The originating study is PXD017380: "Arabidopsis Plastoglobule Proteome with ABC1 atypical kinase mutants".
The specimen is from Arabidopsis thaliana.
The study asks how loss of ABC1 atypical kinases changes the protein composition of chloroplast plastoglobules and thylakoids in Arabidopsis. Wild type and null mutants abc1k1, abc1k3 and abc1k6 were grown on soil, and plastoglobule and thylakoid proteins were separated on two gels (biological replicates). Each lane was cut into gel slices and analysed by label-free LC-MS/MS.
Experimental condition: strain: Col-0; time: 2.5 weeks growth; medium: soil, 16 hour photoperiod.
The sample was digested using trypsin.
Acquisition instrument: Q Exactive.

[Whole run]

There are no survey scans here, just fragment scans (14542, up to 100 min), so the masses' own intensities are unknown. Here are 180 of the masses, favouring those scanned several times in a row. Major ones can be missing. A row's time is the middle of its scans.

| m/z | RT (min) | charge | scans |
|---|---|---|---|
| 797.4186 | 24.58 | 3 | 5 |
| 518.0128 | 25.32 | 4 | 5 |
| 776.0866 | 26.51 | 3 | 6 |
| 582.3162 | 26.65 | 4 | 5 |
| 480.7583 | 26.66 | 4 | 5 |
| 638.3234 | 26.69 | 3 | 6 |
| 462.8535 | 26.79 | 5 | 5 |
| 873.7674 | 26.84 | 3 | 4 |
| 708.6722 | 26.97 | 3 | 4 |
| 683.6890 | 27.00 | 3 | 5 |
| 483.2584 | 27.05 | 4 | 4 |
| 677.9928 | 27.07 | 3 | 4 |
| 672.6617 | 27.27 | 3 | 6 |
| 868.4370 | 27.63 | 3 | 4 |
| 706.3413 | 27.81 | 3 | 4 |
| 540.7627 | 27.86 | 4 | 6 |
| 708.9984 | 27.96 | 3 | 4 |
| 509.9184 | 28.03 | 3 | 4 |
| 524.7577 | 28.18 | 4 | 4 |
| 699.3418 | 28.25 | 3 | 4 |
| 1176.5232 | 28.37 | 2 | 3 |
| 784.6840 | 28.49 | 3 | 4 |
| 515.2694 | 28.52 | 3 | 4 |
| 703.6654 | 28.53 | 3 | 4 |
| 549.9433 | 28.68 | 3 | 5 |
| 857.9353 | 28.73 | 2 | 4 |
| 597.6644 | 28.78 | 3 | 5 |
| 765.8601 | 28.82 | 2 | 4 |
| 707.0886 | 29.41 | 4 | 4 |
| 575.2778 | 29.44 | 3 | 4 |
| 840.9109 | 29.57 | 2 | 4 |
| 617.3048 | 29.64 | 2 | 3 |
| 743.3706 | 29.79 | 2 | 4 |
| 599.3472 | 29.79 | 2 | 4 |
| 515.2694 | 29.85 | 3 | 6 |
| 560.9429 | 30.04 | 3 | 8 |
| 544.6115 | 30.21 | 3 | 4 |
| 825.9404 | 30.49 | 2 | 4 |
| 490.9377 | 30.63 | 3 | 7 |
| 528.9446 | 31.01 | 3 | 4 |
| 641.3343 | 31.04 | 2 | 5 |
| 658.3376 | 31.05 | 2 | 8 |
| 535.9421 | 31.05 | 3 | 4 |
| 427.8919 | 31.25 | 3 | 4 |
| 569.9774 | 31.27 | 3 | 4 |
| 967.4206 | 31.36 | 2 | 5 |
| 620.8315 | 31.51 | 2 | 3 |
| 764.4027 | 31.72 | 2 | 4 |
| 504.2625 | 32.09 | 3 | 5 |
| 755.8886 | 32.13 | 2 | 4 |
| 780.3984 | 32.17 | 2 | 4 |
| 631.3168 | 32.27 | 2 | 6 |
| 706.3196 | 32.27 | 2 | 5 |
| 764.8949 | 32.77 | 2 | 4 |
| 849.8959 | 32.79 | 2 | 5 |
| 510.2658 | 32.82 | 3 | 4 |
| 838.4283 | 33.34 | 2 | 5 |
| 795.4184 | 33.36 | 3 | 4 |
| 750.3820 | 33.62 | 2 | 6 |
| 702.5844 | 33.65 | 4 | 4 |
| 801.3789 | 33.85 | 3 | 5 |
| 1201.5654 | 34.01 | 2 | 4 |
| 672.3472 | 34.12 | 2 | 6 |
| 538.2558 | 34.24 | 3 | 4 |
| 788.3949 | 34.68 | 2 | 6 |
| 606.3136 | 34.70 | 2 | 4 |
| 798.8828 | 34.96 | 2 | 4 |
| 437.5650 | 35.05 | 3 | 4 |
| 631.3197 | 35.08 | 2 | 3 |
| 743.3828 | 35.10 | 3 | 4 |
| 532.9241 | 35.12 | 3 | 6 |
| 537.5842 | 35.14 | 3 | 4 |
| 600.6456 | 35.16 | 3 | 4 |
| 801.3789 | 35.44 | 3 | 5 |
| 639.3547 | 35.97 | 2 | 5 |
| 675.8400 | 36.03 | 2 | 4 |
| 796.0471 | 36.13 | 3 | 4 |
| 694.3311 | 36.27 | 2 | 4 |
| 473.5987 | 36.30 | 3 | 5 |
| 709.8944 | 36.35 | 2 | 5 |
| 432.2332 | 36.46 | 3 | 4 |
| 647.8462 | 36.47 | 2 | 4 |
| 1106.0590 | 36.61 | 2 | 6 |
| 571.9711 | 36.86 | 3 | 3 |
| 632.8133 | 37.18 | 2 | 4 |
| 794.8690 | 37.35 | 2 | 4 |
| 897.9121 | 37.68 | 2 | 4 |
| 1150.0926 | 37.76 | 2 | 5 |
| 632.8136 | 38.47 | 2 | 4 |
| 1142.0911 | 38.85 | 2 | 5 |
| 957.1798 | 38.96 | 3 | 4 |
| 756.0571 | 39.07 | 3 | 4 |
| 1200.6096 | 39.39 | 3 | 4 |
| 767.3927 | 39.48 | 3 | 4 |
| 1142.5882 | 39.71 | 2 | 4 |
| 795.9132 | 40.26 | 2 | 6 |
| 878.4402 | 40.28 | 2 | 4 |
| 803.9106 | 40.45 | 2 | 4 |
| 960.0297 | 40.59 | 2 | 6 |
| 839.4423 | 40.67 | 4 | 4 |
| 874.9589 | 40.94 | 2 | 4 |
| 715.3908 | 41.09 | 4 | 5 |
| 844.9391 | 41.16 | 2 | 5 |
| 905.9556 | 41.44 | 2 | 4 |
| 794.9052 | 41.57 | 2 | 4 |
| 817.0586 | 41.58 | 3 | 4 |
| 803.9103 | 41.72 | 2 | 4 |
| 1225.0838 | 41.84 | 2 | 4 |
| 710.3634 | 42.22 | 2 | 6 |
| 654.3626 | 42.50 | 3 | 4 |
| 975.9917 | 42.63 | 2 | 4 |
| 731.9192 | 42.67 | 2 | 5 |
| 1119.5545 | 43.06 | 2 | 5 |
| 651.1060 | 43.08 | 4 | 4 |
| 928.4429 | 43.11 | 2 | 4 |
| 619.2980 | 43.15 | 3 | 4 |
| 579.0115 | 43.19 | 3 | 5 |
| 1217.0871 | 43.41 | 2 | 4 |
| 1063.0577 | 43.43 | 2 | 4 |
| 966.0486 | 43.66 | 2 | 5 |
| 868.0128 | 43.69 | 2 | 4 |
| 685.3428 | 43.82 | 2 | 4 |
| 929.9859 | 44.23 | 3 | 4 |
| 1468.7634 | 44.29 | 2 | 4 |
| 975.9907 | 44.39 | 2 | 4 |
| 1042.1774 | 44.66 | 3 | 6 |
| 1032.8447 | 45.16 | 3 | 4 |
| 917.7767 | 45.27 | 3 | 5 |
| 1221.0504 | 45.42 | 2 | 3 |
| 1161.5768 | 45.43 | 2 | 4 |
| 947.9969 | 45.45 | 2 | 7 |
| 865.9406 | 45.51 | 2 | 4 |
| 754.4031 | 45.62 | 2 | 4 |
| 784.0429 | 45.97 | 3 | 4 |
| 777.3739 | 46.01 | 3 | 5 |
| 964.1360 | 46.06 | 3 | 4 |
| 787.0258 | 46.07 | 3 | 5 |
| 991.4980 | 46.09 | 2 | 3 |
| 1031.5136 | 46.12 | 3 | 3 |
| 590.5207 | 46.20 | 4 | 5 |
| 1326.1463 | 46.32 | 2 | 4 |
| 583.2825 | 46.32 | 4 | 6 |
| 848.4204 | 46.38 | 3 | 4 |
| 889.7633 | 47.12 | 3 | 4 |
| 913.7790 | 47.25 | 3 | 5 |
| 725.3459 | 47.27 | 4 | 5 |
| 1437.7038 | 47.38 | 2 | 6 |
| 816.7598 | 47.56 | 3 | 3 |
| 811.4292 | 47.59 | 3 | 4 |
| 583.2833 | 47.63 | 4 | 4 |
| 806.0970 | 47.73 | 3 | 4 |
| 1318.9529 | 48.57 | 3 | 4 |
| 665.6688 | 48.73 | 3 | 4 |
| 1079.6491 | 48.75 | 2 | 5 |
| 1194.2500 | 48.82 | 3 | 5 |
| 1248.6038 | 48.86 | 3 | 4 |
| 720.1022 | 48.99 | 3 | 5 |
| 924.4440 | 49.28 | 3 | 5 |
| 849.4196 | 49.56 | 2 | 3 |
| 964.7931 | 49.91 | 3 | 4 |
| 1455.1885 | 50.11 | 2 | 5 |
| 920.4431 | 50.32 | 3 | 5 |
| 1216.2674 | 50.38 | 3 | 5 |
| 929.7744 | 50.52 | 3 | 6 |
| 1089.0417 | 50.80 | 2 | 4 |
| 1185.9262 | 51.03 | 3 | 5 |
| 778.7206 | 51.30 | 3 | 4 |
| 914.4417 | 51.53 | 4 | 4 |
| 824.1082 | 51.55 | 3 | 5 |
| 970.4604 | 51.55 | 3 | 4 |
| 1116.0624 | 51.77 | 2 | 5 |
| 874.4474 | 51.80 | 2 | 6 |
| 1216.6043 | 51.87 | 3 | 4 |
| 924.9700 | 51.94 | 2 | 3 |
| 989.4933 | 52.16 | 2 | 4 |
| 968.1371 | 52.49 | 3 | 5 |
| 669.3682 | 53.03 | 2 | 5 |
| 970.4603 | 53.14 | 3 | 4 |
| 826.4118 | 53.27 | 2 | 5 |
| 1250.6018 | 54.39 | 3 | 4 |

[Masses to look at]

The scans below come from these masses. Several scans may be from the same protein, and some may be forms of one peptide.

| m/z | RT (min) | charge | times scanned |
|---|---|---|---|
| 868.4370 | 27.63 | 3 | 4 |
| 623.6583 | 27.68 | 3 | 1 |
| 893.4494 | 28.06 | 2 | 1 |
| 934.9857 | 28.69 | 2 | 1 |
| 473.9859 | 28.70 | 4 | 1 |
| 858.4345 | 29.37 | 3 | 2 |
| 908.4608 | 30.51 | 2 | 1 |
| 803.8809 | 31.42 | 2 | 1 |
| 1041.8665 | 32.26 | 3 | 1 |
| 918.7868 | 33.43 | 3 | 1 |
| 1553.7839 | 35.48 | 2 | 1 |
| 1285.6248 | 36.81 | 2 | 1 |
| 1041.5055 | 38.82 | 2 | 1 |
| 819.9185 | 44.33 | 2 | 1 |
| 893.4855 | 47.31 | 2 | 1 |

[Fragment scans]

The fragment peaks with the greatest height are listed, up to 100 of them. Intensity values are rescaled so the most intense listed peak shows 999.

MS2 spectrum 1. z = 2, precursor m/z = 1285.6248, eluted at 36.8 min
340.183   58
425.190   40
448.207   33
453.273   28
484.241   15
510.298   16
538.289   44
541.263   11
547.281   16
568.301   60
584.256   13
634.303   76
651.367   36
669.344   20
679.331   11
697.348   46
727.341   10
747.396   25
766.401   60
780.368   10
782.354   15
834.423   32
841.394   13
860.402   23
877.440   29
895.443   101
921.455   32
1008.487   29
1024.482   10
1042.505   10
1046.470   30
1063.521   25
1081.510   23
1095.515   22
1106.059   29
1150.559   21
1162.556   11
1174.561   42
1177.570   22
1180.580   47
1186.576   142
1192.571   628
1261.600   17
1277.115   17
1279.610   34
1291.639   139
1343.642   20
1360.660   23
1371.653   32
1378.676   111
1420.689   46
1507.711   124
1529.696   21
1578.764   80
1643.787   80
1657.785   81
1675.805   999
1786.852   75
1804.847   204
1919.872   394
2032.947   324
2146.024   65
Top candidate: PTPEILDEPASEVPSSSSISVDADK, probability 99%
Protein: Small ribosomal subunit protein uS10c (RPS10, Q9LK61)
Assignments:
- 448.207: y4
- 453.273: int(PEIL)
- 484.241: int(PASEV)
- 538.289: b5
- 547.281: y5
- 568.301: int(PEILD)
- 634.303: y6
- 651.367: b6
- 747.396: y7
- 766.401: b7
- 834.423: y8
- 877.440: b8-H2O
- 895.443: b8
- 921.455: y9
- 1008.487: y10
- 1063.521: b10
- 1095.515: y11
- 1150.559: b11
- 1174.561: y12-H2O
- 1177.570: y23-H2O++
- 1186.576: y23++
- 1192.571: y12
- 1261.600: b12-H2O
- 1277.115: precursor-NH3++
- 1279.610: b12
- 1291.639: y13
- 1360.660: b13-H2O
- 1378.676: b13
- 1420.689: y14
- 1507.711: y15
- 1578.764: y16
- 1657.785: y17-H2O
- 1675.805: y17
- 1786.852: y18-H2O
- 1804.847: y18
- 1919.872: y19
- 2032.947: y20
- 2146.024: y21

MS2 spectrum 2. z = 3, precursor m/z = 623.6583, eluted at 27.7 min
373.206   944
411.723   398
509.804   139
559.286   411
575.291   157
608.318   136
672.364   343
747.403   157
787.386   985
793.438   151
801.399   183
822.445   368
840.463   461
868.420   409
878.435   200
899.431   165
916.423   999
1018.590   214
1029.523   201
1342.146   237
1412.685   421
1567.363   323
Top candidate: LTNKPNATIEDLGEPEK, probability 90%
Protein: PsbP domain-containing protein 6, chloroplastic (PPD6, Q9LXX5)
Assignments:
- 373.206: y3
- 411.723: b8-H2O++
- 672.364: y6
- 787.386: y7
- 822.445: b8-H2O
- 840.463: b8
- 878.435: y16++
- 916.423: y8
- 1029.523: y9
- 1412.685: y13

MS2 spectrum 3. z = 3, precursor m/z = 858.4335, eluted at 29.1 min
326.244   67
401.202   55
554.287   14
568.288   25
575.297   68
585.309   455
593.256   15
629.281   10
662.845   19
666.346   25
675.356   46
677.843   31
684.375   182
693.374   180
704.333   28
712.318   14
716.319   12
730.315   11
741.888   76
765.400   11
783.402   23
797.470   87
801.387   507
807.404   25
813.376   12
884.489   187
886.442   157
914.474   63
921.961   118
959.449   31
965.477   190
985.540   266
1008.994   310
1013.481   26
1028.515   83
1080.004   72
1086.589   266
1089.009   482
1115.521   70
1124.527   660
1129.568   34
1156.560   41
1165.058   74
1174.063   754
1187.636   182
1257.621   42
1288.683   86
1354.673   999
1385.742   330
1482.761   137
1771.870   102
Top candidate: IIVAC[Carbamidomethyl]SSAGTMKPTQNLPEGQQSR, probability 99%
Protein: Rhodanese-like domain-containing protein 14, chloroplastic (At4g27700, Q94A65)
Assignments:
- 326.244: b3
- 677.843: y12++
- 704.333: y6
- 741.888: y13++
- 801.387: y7
- 807.404: y14++
- 886.442: y16++
- 914.474: y8
- 921.961: y17++
- 965.477: y18++
- 1008.994: y19++
- 1028.515: y9
- 1080.004: y20-H2O++
- 1089.009: y20++
- 1115.521: y21-H2O++
- 1124.527: y21++
- 1165.058: y22-H2O++
- 1174.063: y22++
- 1257.621: y11
- 1354.673: y12
- 1482.761: y13
- 1771.870: y16

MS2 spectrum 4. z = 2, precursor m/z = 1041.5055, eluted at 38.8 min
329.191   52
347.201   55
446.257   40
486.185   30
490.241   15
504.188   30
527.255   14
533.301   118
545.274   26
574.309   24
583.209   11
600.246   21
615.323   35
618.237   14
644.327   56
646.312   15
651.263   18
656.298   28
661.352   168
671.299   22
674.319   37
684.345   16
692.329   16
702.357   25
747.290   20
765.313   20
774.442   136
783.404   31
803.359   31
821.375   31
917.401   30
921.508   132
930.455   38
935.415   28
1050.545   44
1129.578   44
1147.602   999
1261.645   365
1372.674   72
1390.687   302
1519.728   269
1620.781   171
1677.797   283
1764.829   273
Top candidate: GIFSGTEENPEFIQSVEAK, probability 99%
Protein: Rhodanese-like domain-containing protein 14, chloroplastic (At4g27700, Q94A65)
Assignments:
- 446.257: y4
- 533.301: y5
- 545.274: b6-H2O
- 574.309: y10++
- 644.327: y6-NH3
- 661.352: y6
- 674.319: b7-H2O
- 692.329: b7
- 774.442: y7
- 803.359: b8-H2O
- 821.375: b8
- 917.401: b9-H2O
- 921.508: y8
- 935.415: b9
- 1050.545: y9
- 1129.578: y10-H2O
- 1147.602: y10
- 1261.645: y11
- 1372.674: y12-H2O
- 1390.687: y12
- 1519.728: y13
- 1620.781: y14
- 1677.797: y15
- 1764.829: y16

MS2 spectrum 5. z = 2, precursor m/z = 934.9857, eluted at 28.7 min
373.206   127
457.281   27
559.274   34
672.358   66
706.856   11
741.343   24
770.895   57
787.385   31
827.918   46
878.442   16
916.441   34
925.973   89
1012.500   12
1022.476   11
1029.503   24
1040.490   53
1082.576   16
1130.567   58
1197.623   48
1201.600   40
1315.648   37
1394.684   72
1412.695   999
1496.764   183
Same neutral mass as scan 2, in a different charge state. Shared peaks include that scan's y3, y6, y7, y8, y9, y13 and y16++.
Top candidate: LTNKPNATIEDLGEPEK, probability 99%
Protein: PsbP domain-containing protein 6, chloroplastic (PPD6, Q9LXX5)
Assignments:
- 373.206: y3
- 457.281: b4
- 559.274: y5
- 672.358: y6
- 706.856: y13++
- 770.895: y14++
- 787.385: y7
- 827.918: y15++
- 878.442: y16++
- 916.441: y8
- 925.973: precursor-H2O++
- 1012.500: y9-NH3
- 1029.503: y9
- 1082.576: b10
- 1130.567: y10
- 1197.623: b11
- 1201.600: y11
- 1315.648: y12
- 1394.684: y13-H2O
- 1412.695: y13
- 1496.764: b14

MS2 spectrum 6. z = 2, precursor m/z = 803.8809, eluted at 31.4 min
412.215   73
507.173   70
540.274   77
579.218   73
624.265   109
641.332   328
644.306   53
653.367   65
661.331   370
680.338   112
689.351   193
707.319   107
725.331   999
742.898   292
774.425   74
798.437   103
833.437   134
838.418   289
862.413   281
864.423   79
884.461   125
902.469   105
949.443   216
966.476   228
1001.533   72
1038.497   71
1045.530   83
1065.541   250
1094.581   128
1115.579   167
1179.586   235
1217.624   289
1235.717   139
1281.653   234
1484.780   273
Top candidate: DNPTNVQLP[Oxidation]GMYNK, probability 55%; or DNPTNVQLPGM[Oxidation]YNK, probability 35%
Too few site-determining ions to place the modification firmly.
Protein: Ribulose bisphosphate carboxylase/oxygenase activase, chloroplastic (RCA, P10896)
Assignments (first sequence):
- 624.265: b6-NH3
- 653.367: int(PTNVQL)
- 680.338: y12-H2O++
- 689.351: y12++
- 725.331: y6
- 838.418: y7
- 864.423: b8-H2O
- 949.443: y8-NH3
- 966.476: y8
- 1065.541: y9
- 1179.586: y10

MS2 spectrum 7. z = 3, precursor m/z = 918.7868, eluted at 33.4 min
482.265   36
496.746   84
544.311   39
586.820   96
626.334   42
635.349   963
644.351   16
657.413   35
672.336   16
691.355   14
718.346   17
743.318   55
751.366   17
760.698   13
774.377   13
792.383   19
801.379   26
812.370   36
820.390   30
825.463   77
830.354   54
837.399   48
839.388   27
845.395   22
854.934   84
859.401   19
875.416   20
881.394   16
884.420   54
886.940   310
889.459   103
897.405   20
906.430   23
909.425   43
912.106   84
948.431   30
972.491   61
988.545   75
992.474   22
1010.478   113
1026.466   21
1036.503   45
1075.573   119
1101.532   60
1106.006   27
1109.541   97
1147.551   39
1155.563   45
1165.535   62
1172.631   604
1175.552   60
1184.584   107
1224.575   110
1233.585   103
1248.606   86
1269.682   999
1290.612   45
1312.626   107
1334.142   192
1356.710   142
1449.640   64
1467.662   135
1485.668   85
Top candidate: PTPVSPDGSTAVDSSSPPSTTELQIQR, probability 90%
Protein: AT3g61870/F21F14_40 (F21F14.40, Q9M277)
Assignments:
- 482.265: b5
- 544.311: y4
- 586.820: y10++
- 626.334: y11-H2O++
- 635.349: y11++
- 657.413: y5
- 751.366: b8
- 820.390: b9-H2O
- 988.545: y8
- 992.474: b11-H2O
- 1010.478: b11
- 1075.573: y9
- 1109.541: b12
- 1172.631: y10
- 1224.575: b13
- 1269.682: y11
- 1356.710: y12
- 1467.662: b16-H2O
- 1485.668: b16

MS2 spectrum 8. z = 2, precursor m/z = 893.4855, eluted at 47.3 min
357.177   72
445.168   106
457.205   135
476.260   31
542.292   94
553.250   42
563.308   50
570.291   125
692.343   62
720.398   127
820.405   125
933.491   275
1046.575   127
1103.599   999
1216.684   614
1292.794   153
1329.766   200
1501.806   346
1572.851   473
Top candidate: NVAGDIIGIIQESSEIK, probability 99%
Protein: Chlorophyll a-b binding protein CP29.3, chloroplastic (LHCB4.3, Q9S7W1)
Assignments:
- 357.177: int(AGDI)
- 457.205: b5
- 542.292: a6
- 563.308: y5
- 570.291: b6
- 692.343: y6
- 820.405: y7
- 933.491: y8
- 1046.575: y9
- 1103.599: y10
- 1216.684: y11
- 1329.766: y12
- 1501.806: y14
- 1572.851: y15

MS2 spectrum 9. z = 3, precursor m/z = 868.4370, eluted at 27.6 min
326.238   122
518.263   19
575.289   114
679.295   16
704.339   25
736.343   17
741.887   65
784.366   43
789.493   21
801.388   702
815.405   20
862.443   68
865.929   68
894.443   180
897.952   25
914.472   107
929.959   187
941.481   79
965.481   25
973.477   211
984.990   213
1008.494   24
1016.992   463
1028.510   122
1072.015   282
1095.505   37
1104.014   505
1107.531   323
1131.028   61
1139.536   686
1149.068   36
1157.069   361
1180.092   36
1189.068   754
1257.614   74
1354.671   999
Relative to scan 3, this peptide measures about 30.01 Da heavier. Shared peaks include that scan's b3, y6, y7, y8, y9, y11, y12 and y13++. Moved by the same mass, divided by the ion's charge: that scan's y20++ to 1104.014, y21++ to 1139.536, y22++ to 1189.068.
Top candidate: IIVAC[Propionamide]SSAGTM[Oxidation]KPTQNLPEGQQSR, probability 90%
Protein: Rhodanese-like domain-containing protein 14, chloroplastic (At4g27700, Q94A65)
Assignments:
- 326.238: b3
- 518.263: y4
- 575.289: y5
- 704.339: y6
- 741.887: y13++
- 784.366: y7-NH3
- 801.388: y7
- 815.405: y14++
- 862.443: precursor-H2O+++
- 865.929: y15++
- 894.443: y16++
- 914.472: y8
- 929.959: y17++
- 941.481: b18-H2O++
- 973.477: y18++
- 984.990: y19-CH4SO++
- 1016.992: y19++
- 1028.510: y9
- 1072.015: y20-CH4SO++
- 1095.505: y20-NH3++
- 1104.014: y20++
- 1107.531: y21-CH4SO++
- 1131.028: y21-NH3++
- 1139.536: y21++
- 1157.069: y22-CH4SO++
- 1189.068: y22++
- 1257.614: y11
- 1354.671: y12

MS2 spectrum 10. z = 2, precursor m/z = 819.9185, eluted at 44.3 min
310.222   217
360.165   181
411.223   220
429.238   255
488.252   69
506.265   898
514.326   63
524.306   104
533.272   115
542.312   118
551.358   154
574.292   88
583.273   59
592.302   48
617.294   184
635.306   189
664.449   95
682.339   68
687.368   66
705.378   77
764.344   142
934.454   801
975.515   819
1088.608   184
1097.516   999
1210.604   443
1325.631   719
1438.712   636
Top candidate: SILDLYIGEEPFDK, probability 99%
Protein: Fatty-acid-binding protein 1 (FAP1, Q9M1X2)
Assignments:
- 411.223: b4-H2O
- 429.238: b4
- 488.252: y4-H2O
- 506.265: y4
- 514.326: a5
- 524.306: b5-H2O
- 542.312: b5
- 617.294: y5-H2O
- 635.306: y5
- 687.368: b6-H2O
- 705.378: b6
- 764.344: y6
- 934.454: y8
- 1097.516: y9
- 1210.604: y10
- 1325.631: y11
- 1438.712: y12

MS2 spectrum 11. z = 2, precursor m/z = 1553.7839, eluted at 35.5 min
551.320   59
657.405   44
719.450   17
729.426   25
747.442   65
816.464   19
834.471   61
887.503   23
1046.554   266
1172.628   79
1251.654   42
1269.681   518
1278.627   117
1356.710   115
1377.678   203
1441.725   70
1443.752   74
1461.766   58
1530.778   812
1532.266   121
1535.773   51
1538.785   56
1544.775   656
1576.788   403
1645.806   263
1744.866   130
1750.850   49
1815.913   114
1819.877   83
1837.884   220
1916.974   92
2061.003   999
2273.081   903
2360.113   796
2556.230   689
Against scan 7, this peptide measures about 352.21 Da heavier. Shared peaks include scan 7's y5, y10, y11 and y12. Shifted by that mass: scan 7's b5 to 834.471 (b8 here), b12 to 1461.766 (b15 here), b13 to 1576.788 (b16 here), b16 to 1837.884 (b19 here).
Top candidate: [Gln->pyro-Glu]-QLKPTPVSPDGSTAVDSSSPPSTTELQIQR, probability 99%
Protein: AT3g61870/F21F14_40 (F21F14.40, Q9M277)
Assignments:
- 551.320: b5
- 657.405: y5
- 719.450: a7
- 729.426: b7-H2O
- 747.442: b7
- 816.464: b8-H2O
- 834.471: b8
- 887.503: y7
- 1046.554: b10
- 1172.628: y10
- 1269.681: y11
- 1278.627: y25++
- 1356.710: y12
- 1377.678: y27++
- 1441.725: y28++
- 1443.752: y13
- 1461.766: b15
- 1530.778: y14
- 1544.775: precursor-H2O++
- 1576.788: b16
- 1645.806: y15
- 1744.866: y16
- 1750.850: b18
- 1815.913: y17
- 1819.877: b19-H2O
- 1837.884: b19
- 1916.974: y18
- 2061.003: y20
- 2273.081: y22
- 2360.113: y23
- 2556.230: y25

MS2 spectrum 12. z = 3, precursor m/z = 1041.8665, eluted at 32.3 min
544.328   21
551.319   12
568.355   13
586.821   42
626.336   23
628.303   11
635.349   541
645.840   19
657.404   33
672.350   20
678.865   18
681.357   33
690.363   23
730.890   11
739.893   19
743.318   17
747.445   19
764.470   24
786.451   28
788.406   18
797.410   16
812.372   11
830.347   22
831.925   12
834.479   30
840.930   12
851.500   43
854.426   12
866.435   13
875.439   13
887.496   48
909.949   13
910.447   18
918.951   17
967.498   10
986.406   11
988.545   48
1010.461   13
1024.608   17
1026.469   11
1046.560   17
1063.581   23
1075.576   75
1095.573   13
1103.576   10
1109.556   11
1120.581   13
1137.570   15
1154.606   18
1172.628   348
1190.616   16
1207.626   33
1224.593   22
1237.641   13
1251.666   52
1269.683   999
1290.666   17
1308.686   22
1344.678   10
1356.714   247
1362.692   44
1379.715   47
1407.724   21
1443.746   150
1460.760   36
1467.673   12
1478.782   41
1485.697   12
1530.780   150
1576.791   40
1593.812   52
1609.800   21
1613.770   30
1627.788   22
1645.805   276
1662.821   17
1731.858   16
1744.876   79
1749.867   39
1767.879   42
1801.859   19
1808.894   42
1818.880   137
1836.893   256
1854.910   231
Relative to scan 11, the neutral mass is about 17.02 Da heavier. The peaks in common include that scan's y7, y10, y11, y12, y13, y14, y15 and y16. Shifted by that mass: that scan's b7 to 764.470, b8 to 851.500, b10 to 1063.581, b15 to 1478.782, b16 to 1593.812.
Top candidate: QLKPTPVSPDGSTAVDSSSPPSTTELQIQR, probability 99%
Protein: AT3g61870/F21F14_40 (F21F14.40, Q9M277)
Assignments:
- 551.319: b5-NH3
- 586.821: y10++
- 626.336: y11-H2O++
- 635.349: y11++
- 645.840: b13-H2O++
- 657.404: y5
- 678.865: y12++
- 681.357: b14-H2O++
- 690.363: b14++
- 730.890: b15-H2O++
- 739.893: b15++
- 747.445: b7-NH3
- 764.470: b7
- 786.451: y6
- 788.406: b16-H2O++
- 797.410: b16++
- 831.925: b17-H2O++
- 834.479: b8-NH3
- 840.930: b17++
- 851.500: b8
- 875.439: b18-H2O++
- 887.496: y7
- 918.951: b19-H2O++
- 988.545: y8
- 1046.560: b10-NH3
- 1063.581: b10
- 1075.576: y9
- 1103.576: b11-NH3
- 1172.628: y10
- 1190.616: b12-NH3
- 1207.626: b12
- 1251.666: y11-H2O
- 1269.683: y11
- 1290.666: b13-H2O
- 1308.686: b13
- 1356.714: y12
- 1362.692: b14-NH3
- 1379.715: b14
- 1443.746: y13
- 1478.782: b15
- 1530.780: y14
- 1576.791: b16-NH3
- 1593.812: b16
- 1627.788: y15-H2O
- 1645.805: y15
- 1662.821: b17-H2O
- 1744.876: y16
- 1749.867: b18-H2O
- 1767.879: b18
- 1836.893: b19-H2O
- 1854.910: b19

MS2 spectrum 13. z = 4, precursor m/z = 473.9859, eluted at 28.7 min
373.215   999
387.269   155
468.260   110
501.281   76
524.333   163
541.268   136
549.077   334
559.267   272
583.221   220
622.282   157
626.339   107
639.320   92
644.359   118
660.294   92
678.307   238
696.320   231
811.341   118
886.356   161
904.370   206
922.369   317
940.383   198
Top candidate: LTNKPNATIEDLGEPEK + an aluminium ion in place of three protons (+23.958 Da) (site open), probability 40%
Protein: PsbP domain-containing protein 6, chloroplastic (PPD6, Q9LXX5), if the peptide is right
Assignments:
- 373.215: y3
- 468.260: b9-H2O++
- 583.221: y5
- 678.307: y6-H2O
- 696.320: y6
- 811.341: y7
- 922.369: y8-H2O
- 940.383: y8

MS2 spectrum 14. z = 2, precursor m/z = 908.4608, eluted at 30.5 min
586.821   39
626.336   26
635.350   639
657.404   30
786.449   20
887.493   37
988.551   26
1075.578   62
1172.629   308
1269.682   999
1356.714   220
Against scan 7, this peptide measures about 938.43 Da lighter. The peaks in common include that scan's y5, y8, y9, y10, y10++, y11, y11++ and y12.
Top candidate: AVDSSSPPSTTELQIQR, probability 99%
Protein: AT3g61870/F21F14_40 (F21F14.40, Q9M277)
Assignments:
- 586.821: y10++
- 626.336: y11-H2O++
- 635.350: y11++
- 657.404: y5
- 786.449: y6
- 887.493: y7
- 988.551: y8
- 1075.578: y9
- 1172.629: y10
- 1269.682: y11
- 1356.714: y12

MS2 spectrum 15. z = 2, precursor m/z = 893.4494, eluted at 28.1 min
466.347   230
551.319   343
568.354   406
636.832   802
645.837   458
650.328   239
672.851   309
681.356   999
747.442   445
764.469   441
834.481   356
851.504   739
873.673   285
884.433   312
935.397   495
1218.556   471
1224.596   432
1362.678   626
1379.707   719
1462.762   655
Compared with scan 12, this peptide measures about 1337.69 Da lighter. Recurring here: that scan's b7, b8 and b14.
Top candidate: QLKPTPVSPDGSTAVDSS, probability 60%
Protein: AT3g61870/F21F14_40 (F21F14.40, Q9M277), if the peptide is right
Assignments:
- 551.319: b5-NH3
- 568.354: b5
- 645.837: b13-H2O++
- 681.356: b14-H2O++
- 747.442: b7-NH3
- 764.469: b7
- 834.481: b8-NH3
- 851.504: b8
- 935.397: y10
- 1218.556: y13
- 1379.707: b14

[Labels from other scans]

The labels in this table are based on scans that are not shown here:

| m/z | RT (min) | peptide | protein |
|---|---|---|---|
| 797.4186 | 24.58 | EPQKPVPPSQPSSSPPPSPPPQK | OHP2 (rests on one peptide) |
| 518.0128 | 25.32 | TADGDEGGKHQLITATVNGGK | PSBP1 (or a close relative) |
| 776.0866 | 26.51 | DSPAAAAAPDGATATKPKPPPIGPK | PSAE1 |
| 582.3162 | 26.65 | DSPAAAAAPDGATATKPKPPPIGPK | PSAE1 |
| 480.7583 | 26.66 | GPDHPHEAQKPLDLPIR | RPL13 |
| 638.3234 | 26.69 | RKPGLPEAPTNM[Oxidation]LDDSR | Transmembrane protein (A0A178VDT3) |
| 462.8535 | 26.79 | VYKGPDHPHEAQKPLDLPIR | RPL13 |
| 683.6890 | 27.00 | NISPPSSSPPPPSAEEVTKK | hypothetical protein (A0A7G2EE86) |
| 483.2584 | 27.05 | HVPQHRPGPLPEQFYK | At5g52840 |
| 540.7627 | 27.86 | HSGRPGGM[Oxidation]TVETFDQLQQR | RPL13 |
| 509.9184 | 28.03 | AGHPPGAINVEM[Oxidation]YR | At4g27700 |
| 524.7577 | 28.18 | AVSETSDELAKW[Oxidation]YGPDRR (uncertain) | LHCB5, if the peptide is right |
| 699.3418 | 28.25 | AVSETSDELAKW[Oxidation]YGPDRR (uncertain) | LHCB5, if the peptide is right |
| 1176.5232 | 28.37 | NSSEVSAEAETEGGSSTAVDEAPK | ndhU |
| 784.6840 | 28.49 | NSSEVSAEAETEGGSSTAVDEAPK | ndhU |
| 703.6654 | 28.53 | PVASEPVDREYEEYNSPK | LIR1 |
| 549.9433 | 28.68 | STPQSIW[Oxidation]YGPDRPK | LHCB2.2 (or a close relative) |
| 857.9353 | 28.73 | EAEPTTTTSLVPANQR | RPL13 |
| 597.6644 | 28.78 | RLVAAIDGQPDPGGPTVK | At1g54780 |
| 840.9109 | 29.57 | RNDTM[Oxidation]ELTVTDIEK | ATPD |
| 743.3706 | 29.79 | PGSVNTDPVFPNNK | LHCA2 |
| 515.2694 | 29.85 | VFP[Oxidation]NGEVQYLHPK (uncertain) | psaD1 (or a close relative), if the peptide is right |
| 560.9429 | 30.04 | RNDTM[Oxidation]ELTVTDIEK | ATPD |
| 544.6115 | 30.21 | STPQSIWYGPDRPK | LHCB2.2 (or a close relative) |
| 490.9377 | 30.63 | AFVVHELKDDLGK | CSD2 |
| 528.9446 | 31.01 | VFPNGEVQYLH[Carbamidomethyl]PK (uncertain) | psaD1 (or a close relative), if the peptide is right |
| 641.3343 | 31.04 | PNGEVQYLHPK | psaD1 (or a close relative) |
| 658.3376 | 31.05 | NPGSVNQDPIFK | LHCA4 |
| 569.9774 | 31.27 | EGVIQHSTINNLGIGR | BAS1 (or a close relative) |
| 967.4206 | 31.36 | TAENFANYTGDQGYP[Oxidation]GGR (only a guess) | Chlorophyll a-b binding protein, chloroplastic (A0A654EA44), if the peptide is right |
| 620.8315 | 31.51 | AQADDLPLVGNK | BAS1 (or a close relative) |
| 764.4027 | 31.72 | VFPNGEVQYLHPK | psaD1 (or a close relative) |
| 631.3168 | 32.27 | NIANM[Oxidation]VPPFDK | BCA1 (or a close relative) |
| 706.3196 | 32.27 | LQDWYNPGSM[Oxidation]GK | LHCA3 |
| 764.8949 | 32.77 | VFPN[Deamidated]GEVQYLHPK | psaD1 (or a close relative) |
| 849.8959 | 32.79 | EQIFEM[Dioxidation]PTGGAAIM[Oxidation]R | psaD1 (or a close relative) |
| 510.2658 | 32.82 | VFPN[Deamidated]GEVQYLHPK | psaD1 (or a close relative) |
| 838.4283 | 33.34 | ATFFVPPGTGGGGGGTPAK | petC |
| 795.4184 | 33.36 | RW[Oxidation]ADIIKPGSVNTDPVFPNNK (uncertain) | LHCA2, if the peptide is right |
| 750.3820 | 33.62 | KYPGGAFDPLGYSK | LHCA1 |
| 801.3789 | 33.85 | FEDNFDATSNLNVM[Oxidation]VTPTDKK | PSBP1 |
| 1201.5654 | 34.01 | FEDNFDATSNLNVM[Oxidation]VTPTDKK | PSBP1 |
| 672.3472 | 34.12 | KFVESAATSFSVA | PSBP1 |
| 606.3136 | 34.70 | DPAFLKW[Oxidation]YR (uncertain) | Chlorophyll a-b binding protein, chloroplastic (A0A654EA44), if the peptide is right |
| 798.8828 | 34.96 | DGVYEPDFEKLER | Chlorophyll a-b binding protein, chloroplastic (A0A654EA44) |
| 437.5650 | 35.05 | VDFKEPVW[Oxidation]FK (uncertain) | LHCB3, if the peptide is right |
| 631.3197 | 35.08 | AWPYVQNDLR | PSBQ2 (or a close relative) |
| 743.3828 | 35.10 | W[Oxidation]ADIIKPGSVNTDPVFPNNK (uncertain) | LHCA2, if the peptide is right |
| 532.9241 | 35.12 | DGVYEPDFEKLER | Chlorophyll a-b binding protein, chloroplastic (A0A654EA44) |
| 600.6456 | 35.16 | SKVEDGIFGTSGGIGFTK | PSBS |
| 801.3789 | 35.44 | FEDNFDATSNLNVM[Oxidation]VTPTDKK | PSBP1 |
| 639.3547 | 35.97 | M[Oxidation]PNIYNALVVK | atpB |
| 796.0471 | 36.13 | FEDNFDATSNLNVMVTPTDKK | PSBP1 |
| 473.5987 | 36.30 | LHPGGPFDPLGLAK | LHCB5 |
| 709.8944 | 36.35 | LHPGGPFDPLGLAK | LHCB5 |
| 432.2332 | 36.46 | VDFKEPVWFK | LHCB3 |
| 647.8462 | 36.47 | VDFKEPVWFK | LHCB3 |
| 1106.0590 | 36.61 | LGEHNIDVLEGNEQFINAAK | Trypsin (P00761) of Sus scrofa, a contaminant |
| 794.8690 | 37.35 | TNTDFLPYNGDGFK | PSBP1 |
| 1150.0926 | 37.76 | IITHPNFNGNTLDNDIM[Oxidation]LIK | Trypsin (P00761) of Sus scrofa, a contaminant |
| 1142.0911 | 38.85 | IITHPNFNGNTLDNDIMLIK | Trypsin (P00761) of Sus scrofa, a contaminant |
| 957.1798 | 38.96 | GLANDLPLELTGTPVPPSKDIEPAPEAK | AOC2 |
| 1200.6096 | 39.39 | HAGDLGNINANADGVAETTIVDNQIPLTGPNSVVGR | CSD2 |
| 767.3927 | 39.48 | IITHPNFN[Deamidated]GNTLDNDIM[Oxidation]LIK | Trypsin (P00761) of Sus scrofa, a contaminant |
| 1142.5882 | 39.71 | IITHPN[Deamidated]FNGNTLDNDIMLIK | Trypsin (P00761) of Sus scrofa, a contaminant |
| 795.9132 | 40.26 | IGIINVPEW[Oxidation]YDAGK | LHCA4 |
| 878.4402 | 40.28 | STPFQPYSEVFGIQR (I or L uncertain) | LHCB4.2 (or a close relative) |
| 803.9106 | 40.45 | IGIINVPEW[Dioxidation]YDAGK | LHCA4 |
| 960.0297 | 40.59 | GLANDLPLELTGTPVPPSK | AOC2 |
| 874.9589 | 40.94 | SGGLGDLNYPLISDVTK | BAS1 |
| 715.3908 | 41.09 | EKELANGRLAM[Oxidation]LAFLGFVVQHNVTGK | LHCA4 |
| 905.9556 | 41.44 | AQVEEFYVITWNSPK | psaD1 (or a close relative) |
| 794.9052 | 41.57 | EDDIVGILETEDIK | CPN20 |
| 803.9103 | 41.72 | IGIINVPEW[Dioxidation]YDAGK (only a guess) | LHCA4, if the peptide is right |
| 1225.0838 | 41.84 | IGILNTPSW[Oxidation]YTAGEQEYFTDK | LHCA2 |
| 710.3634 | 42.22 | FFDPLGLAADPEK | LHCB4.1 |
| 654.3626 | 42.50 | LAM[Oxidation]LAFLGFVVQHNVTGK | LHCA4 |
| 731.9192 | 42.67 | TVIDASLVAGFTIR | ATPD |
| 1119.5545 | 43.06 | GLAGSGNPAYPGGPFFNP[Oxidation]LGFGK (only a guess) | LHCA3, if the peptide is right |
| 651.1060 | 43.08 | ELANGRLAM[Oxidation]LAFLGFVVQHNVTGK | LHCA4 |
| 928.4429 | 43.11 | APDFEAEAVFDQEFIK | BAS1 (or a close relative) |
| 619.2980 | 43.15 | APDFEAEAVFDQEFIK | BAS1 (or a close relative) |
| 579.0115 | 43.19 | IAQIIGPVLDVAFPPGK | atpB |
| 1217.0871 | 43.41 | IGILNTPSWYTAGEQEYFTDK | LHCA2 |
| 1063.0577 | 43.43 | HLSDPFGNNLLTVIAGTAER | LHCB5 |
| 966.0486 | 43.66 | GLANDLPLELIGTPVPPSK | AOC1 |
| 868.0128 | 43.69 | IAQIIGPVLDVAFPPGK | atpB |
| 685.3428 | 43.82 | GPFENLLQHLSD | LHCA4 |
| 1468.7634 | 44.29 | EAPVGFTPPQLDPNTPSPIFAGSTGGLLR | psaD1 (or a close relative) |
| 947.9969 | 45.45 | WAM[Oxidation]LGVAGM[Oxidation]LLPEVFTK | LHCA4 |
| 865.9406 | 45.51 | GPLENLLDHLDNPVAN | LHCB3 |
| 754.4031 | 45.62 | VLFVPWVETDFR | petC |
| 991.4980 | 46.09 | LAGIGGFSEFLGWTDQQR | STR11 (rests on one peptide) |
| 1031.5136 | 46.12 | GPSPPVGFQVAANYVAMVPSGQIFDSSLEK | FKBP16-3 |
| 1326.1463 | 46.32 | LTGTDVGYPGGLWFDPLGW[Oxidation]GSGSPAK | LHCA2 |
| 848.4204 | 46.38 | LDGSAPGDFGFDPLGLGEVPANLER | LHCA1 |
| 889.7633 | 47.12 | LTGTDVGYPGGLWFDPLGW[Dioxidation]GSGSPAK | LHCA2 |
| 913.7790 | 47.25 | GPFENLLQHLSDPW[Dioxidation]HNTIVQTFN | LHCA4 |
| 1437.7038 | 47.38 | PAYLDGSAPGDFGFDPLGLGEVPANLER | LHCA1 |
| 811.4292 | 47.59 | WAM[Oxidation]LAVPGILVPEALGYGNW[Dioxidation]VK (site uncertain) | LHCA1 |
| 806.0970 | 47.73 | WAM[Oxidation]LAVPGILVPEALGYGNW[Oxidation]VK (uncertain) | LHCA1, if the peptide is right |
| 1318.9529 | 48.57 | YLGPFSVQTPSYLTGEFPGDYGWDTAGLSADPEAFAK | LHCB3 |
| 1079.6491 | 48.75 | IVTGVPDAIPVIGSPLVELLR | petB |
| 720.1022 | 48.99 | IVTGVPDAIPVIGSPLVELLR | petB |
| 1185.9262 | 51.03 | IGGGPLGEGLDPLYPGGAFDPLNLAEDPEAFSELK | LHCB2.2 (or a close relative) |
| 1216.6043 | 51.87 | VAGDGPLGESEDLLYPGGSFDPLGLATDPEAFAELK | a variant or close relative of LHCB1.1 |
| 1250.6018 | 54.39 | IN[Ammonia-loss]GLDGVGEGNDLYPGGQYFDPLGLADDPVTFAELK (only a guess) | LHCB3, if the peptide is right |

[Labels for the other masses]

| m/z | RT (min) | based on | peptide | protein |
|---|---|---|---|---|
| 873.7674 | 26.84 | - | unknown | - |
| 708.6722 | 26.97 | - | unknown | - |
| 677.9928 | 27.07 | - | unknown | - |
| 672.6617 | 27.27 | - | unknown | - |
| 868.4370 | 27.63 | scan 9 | IIVAC[Propionamide]SSAGTM[Oxidation]KPTQNLPEGQQSR | At4g27700 |
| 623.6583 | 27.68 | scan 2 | LTNKPNATIEDLGEPEK | PPD6 |
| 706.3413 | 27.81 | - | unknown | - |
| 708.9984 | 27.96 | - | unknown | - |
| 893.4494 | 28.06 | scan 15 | QLKPTPVSPDGSTAVDSS (uncertain) | F21F14.40, if the peptide is right |
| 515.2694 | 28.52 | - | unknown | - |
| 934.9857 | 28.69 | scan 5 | LTNKPNATIEDLGEPEK | PPD6 |
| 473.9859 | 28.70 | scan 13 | LTNKPNATIEDLGEPEK + an aluminium ion in place of three protons (+23.958 Da) (site open) (only a guess) | PPD6, if the peptide is right |
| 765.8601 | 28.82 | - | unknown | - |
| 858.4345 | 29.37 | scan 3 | IIVAC[Carbamidomethyl]SSAGTMKPTQNLPEGQQSR | At4g27700 |
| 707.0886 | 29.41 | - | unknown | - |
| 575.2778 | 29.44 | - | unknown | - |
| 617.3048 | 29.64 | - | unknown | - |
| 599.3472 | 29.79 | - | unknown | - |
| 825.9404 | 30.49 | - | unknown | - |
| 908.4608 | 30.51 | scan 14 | AVDSSSPPSTTELQIQR | F21F14.40 |
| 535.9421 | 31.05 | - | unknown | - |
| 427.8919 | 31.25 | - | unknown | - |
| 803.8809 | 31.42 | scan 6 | DNPTNVQLP[Oxidation]GMYNK (site uncertain) | RCA |
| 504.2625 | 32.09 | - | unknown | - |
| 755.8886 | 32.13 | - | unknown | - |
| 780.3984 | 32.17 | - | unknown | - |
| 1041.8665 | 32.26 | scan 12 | QLKPTPVSPDGSTAVDSSSPPSTTELQIQR | F21F14.40 |
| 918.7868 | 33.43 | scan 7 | PTPVSPDGSTAVDSSSPPSTTELQIQR | F21F14.40 |
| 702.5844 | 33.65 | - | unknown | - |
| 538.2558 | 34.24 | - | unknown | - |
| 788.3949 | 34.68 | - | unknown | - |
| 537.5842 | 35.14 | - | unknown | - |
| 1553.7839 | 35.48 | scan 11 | [Gln->pyro-Glu]-QLKPTPVSPDGSTAVDSSSPPSTTELQIQR | F21F14.40 |
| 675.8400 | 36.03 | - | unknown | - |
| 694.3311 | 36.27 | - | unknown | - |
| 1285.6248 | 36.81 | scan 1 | PTPEILDEPASEVPSSSSISVDADK | RPS10 |
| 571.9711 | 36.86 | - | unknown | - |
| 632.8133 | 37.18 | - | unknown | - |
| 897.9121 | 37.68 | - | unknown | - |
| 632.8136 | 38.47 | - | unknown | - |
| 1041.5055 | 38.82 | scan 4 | GIFSGTEENPEFIQSVEAK | At4g27700 |
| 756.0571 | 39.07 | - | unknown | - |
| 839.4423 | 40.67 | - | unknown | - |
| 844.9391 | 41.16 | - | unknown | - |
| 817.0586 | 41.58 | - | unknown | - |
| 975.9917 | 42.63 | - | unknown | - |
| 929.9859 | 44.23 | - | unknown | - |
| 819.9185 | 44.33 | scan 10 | SILDLYIGEEPFDK | FAP1 |
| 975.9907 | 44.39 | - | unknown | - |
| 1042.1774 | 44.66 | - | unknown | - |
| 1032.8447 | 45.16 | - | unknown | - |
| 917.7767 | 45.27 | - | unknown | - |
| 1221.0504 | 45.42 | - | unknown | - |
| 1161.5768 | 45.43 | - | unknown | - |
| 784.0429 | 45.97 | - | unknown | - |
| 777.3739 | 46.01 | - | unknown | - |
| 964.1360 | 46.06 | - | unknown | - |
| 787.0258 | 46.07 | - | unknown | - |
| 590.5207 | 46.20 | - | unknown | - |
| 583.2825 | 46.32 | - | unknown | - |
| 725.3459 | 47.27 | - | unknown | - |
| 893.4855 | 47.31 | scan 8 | NVAGDIIGIIQESSEIK | LHCB4.3 |
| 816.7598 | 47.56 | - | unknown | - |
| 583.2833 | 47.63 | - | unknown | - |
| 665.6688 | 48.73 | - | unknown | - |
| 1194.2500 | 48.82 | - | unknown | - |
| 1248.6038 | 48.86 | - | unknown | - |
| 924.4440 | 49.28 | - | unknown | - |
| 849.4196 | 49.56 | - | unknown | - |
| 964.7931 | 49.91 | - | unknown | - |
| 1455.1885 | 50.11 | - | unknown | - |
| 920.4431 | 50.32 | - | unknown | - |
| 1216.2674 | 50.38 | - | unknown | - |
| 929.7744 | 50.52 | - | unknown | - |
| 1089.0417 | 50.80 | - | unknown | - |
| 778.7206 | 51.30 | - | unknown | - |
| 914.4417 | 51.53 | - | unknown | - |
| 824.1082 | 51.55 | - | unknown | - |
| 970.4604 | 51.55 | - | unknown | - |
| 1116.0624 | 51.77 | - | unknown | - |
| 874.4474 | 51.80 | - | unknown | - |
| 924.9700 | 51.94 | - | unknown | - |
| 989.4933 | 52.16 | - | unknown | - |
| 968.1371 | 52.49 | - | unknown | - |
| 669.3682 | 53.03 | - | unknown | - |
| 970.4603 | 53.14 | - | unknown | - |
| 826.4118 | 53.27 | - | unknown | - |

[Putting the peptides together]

- Scans 3, 4 and 9: 2 peptides of Rhodanese-like domain-containing protein 14, chloroplastic (At4g27700, Q94A65). These scans cover residues 137-155 and 162-185 of its 224 residues.
- Scans 7, 11, 12 and 14: 3 peptides of AT3g61870/F21F14_40 (F21F14.40, Q9M277). These scans cover residues 128-157 of its 272 residues. Scan 15 may belong here too.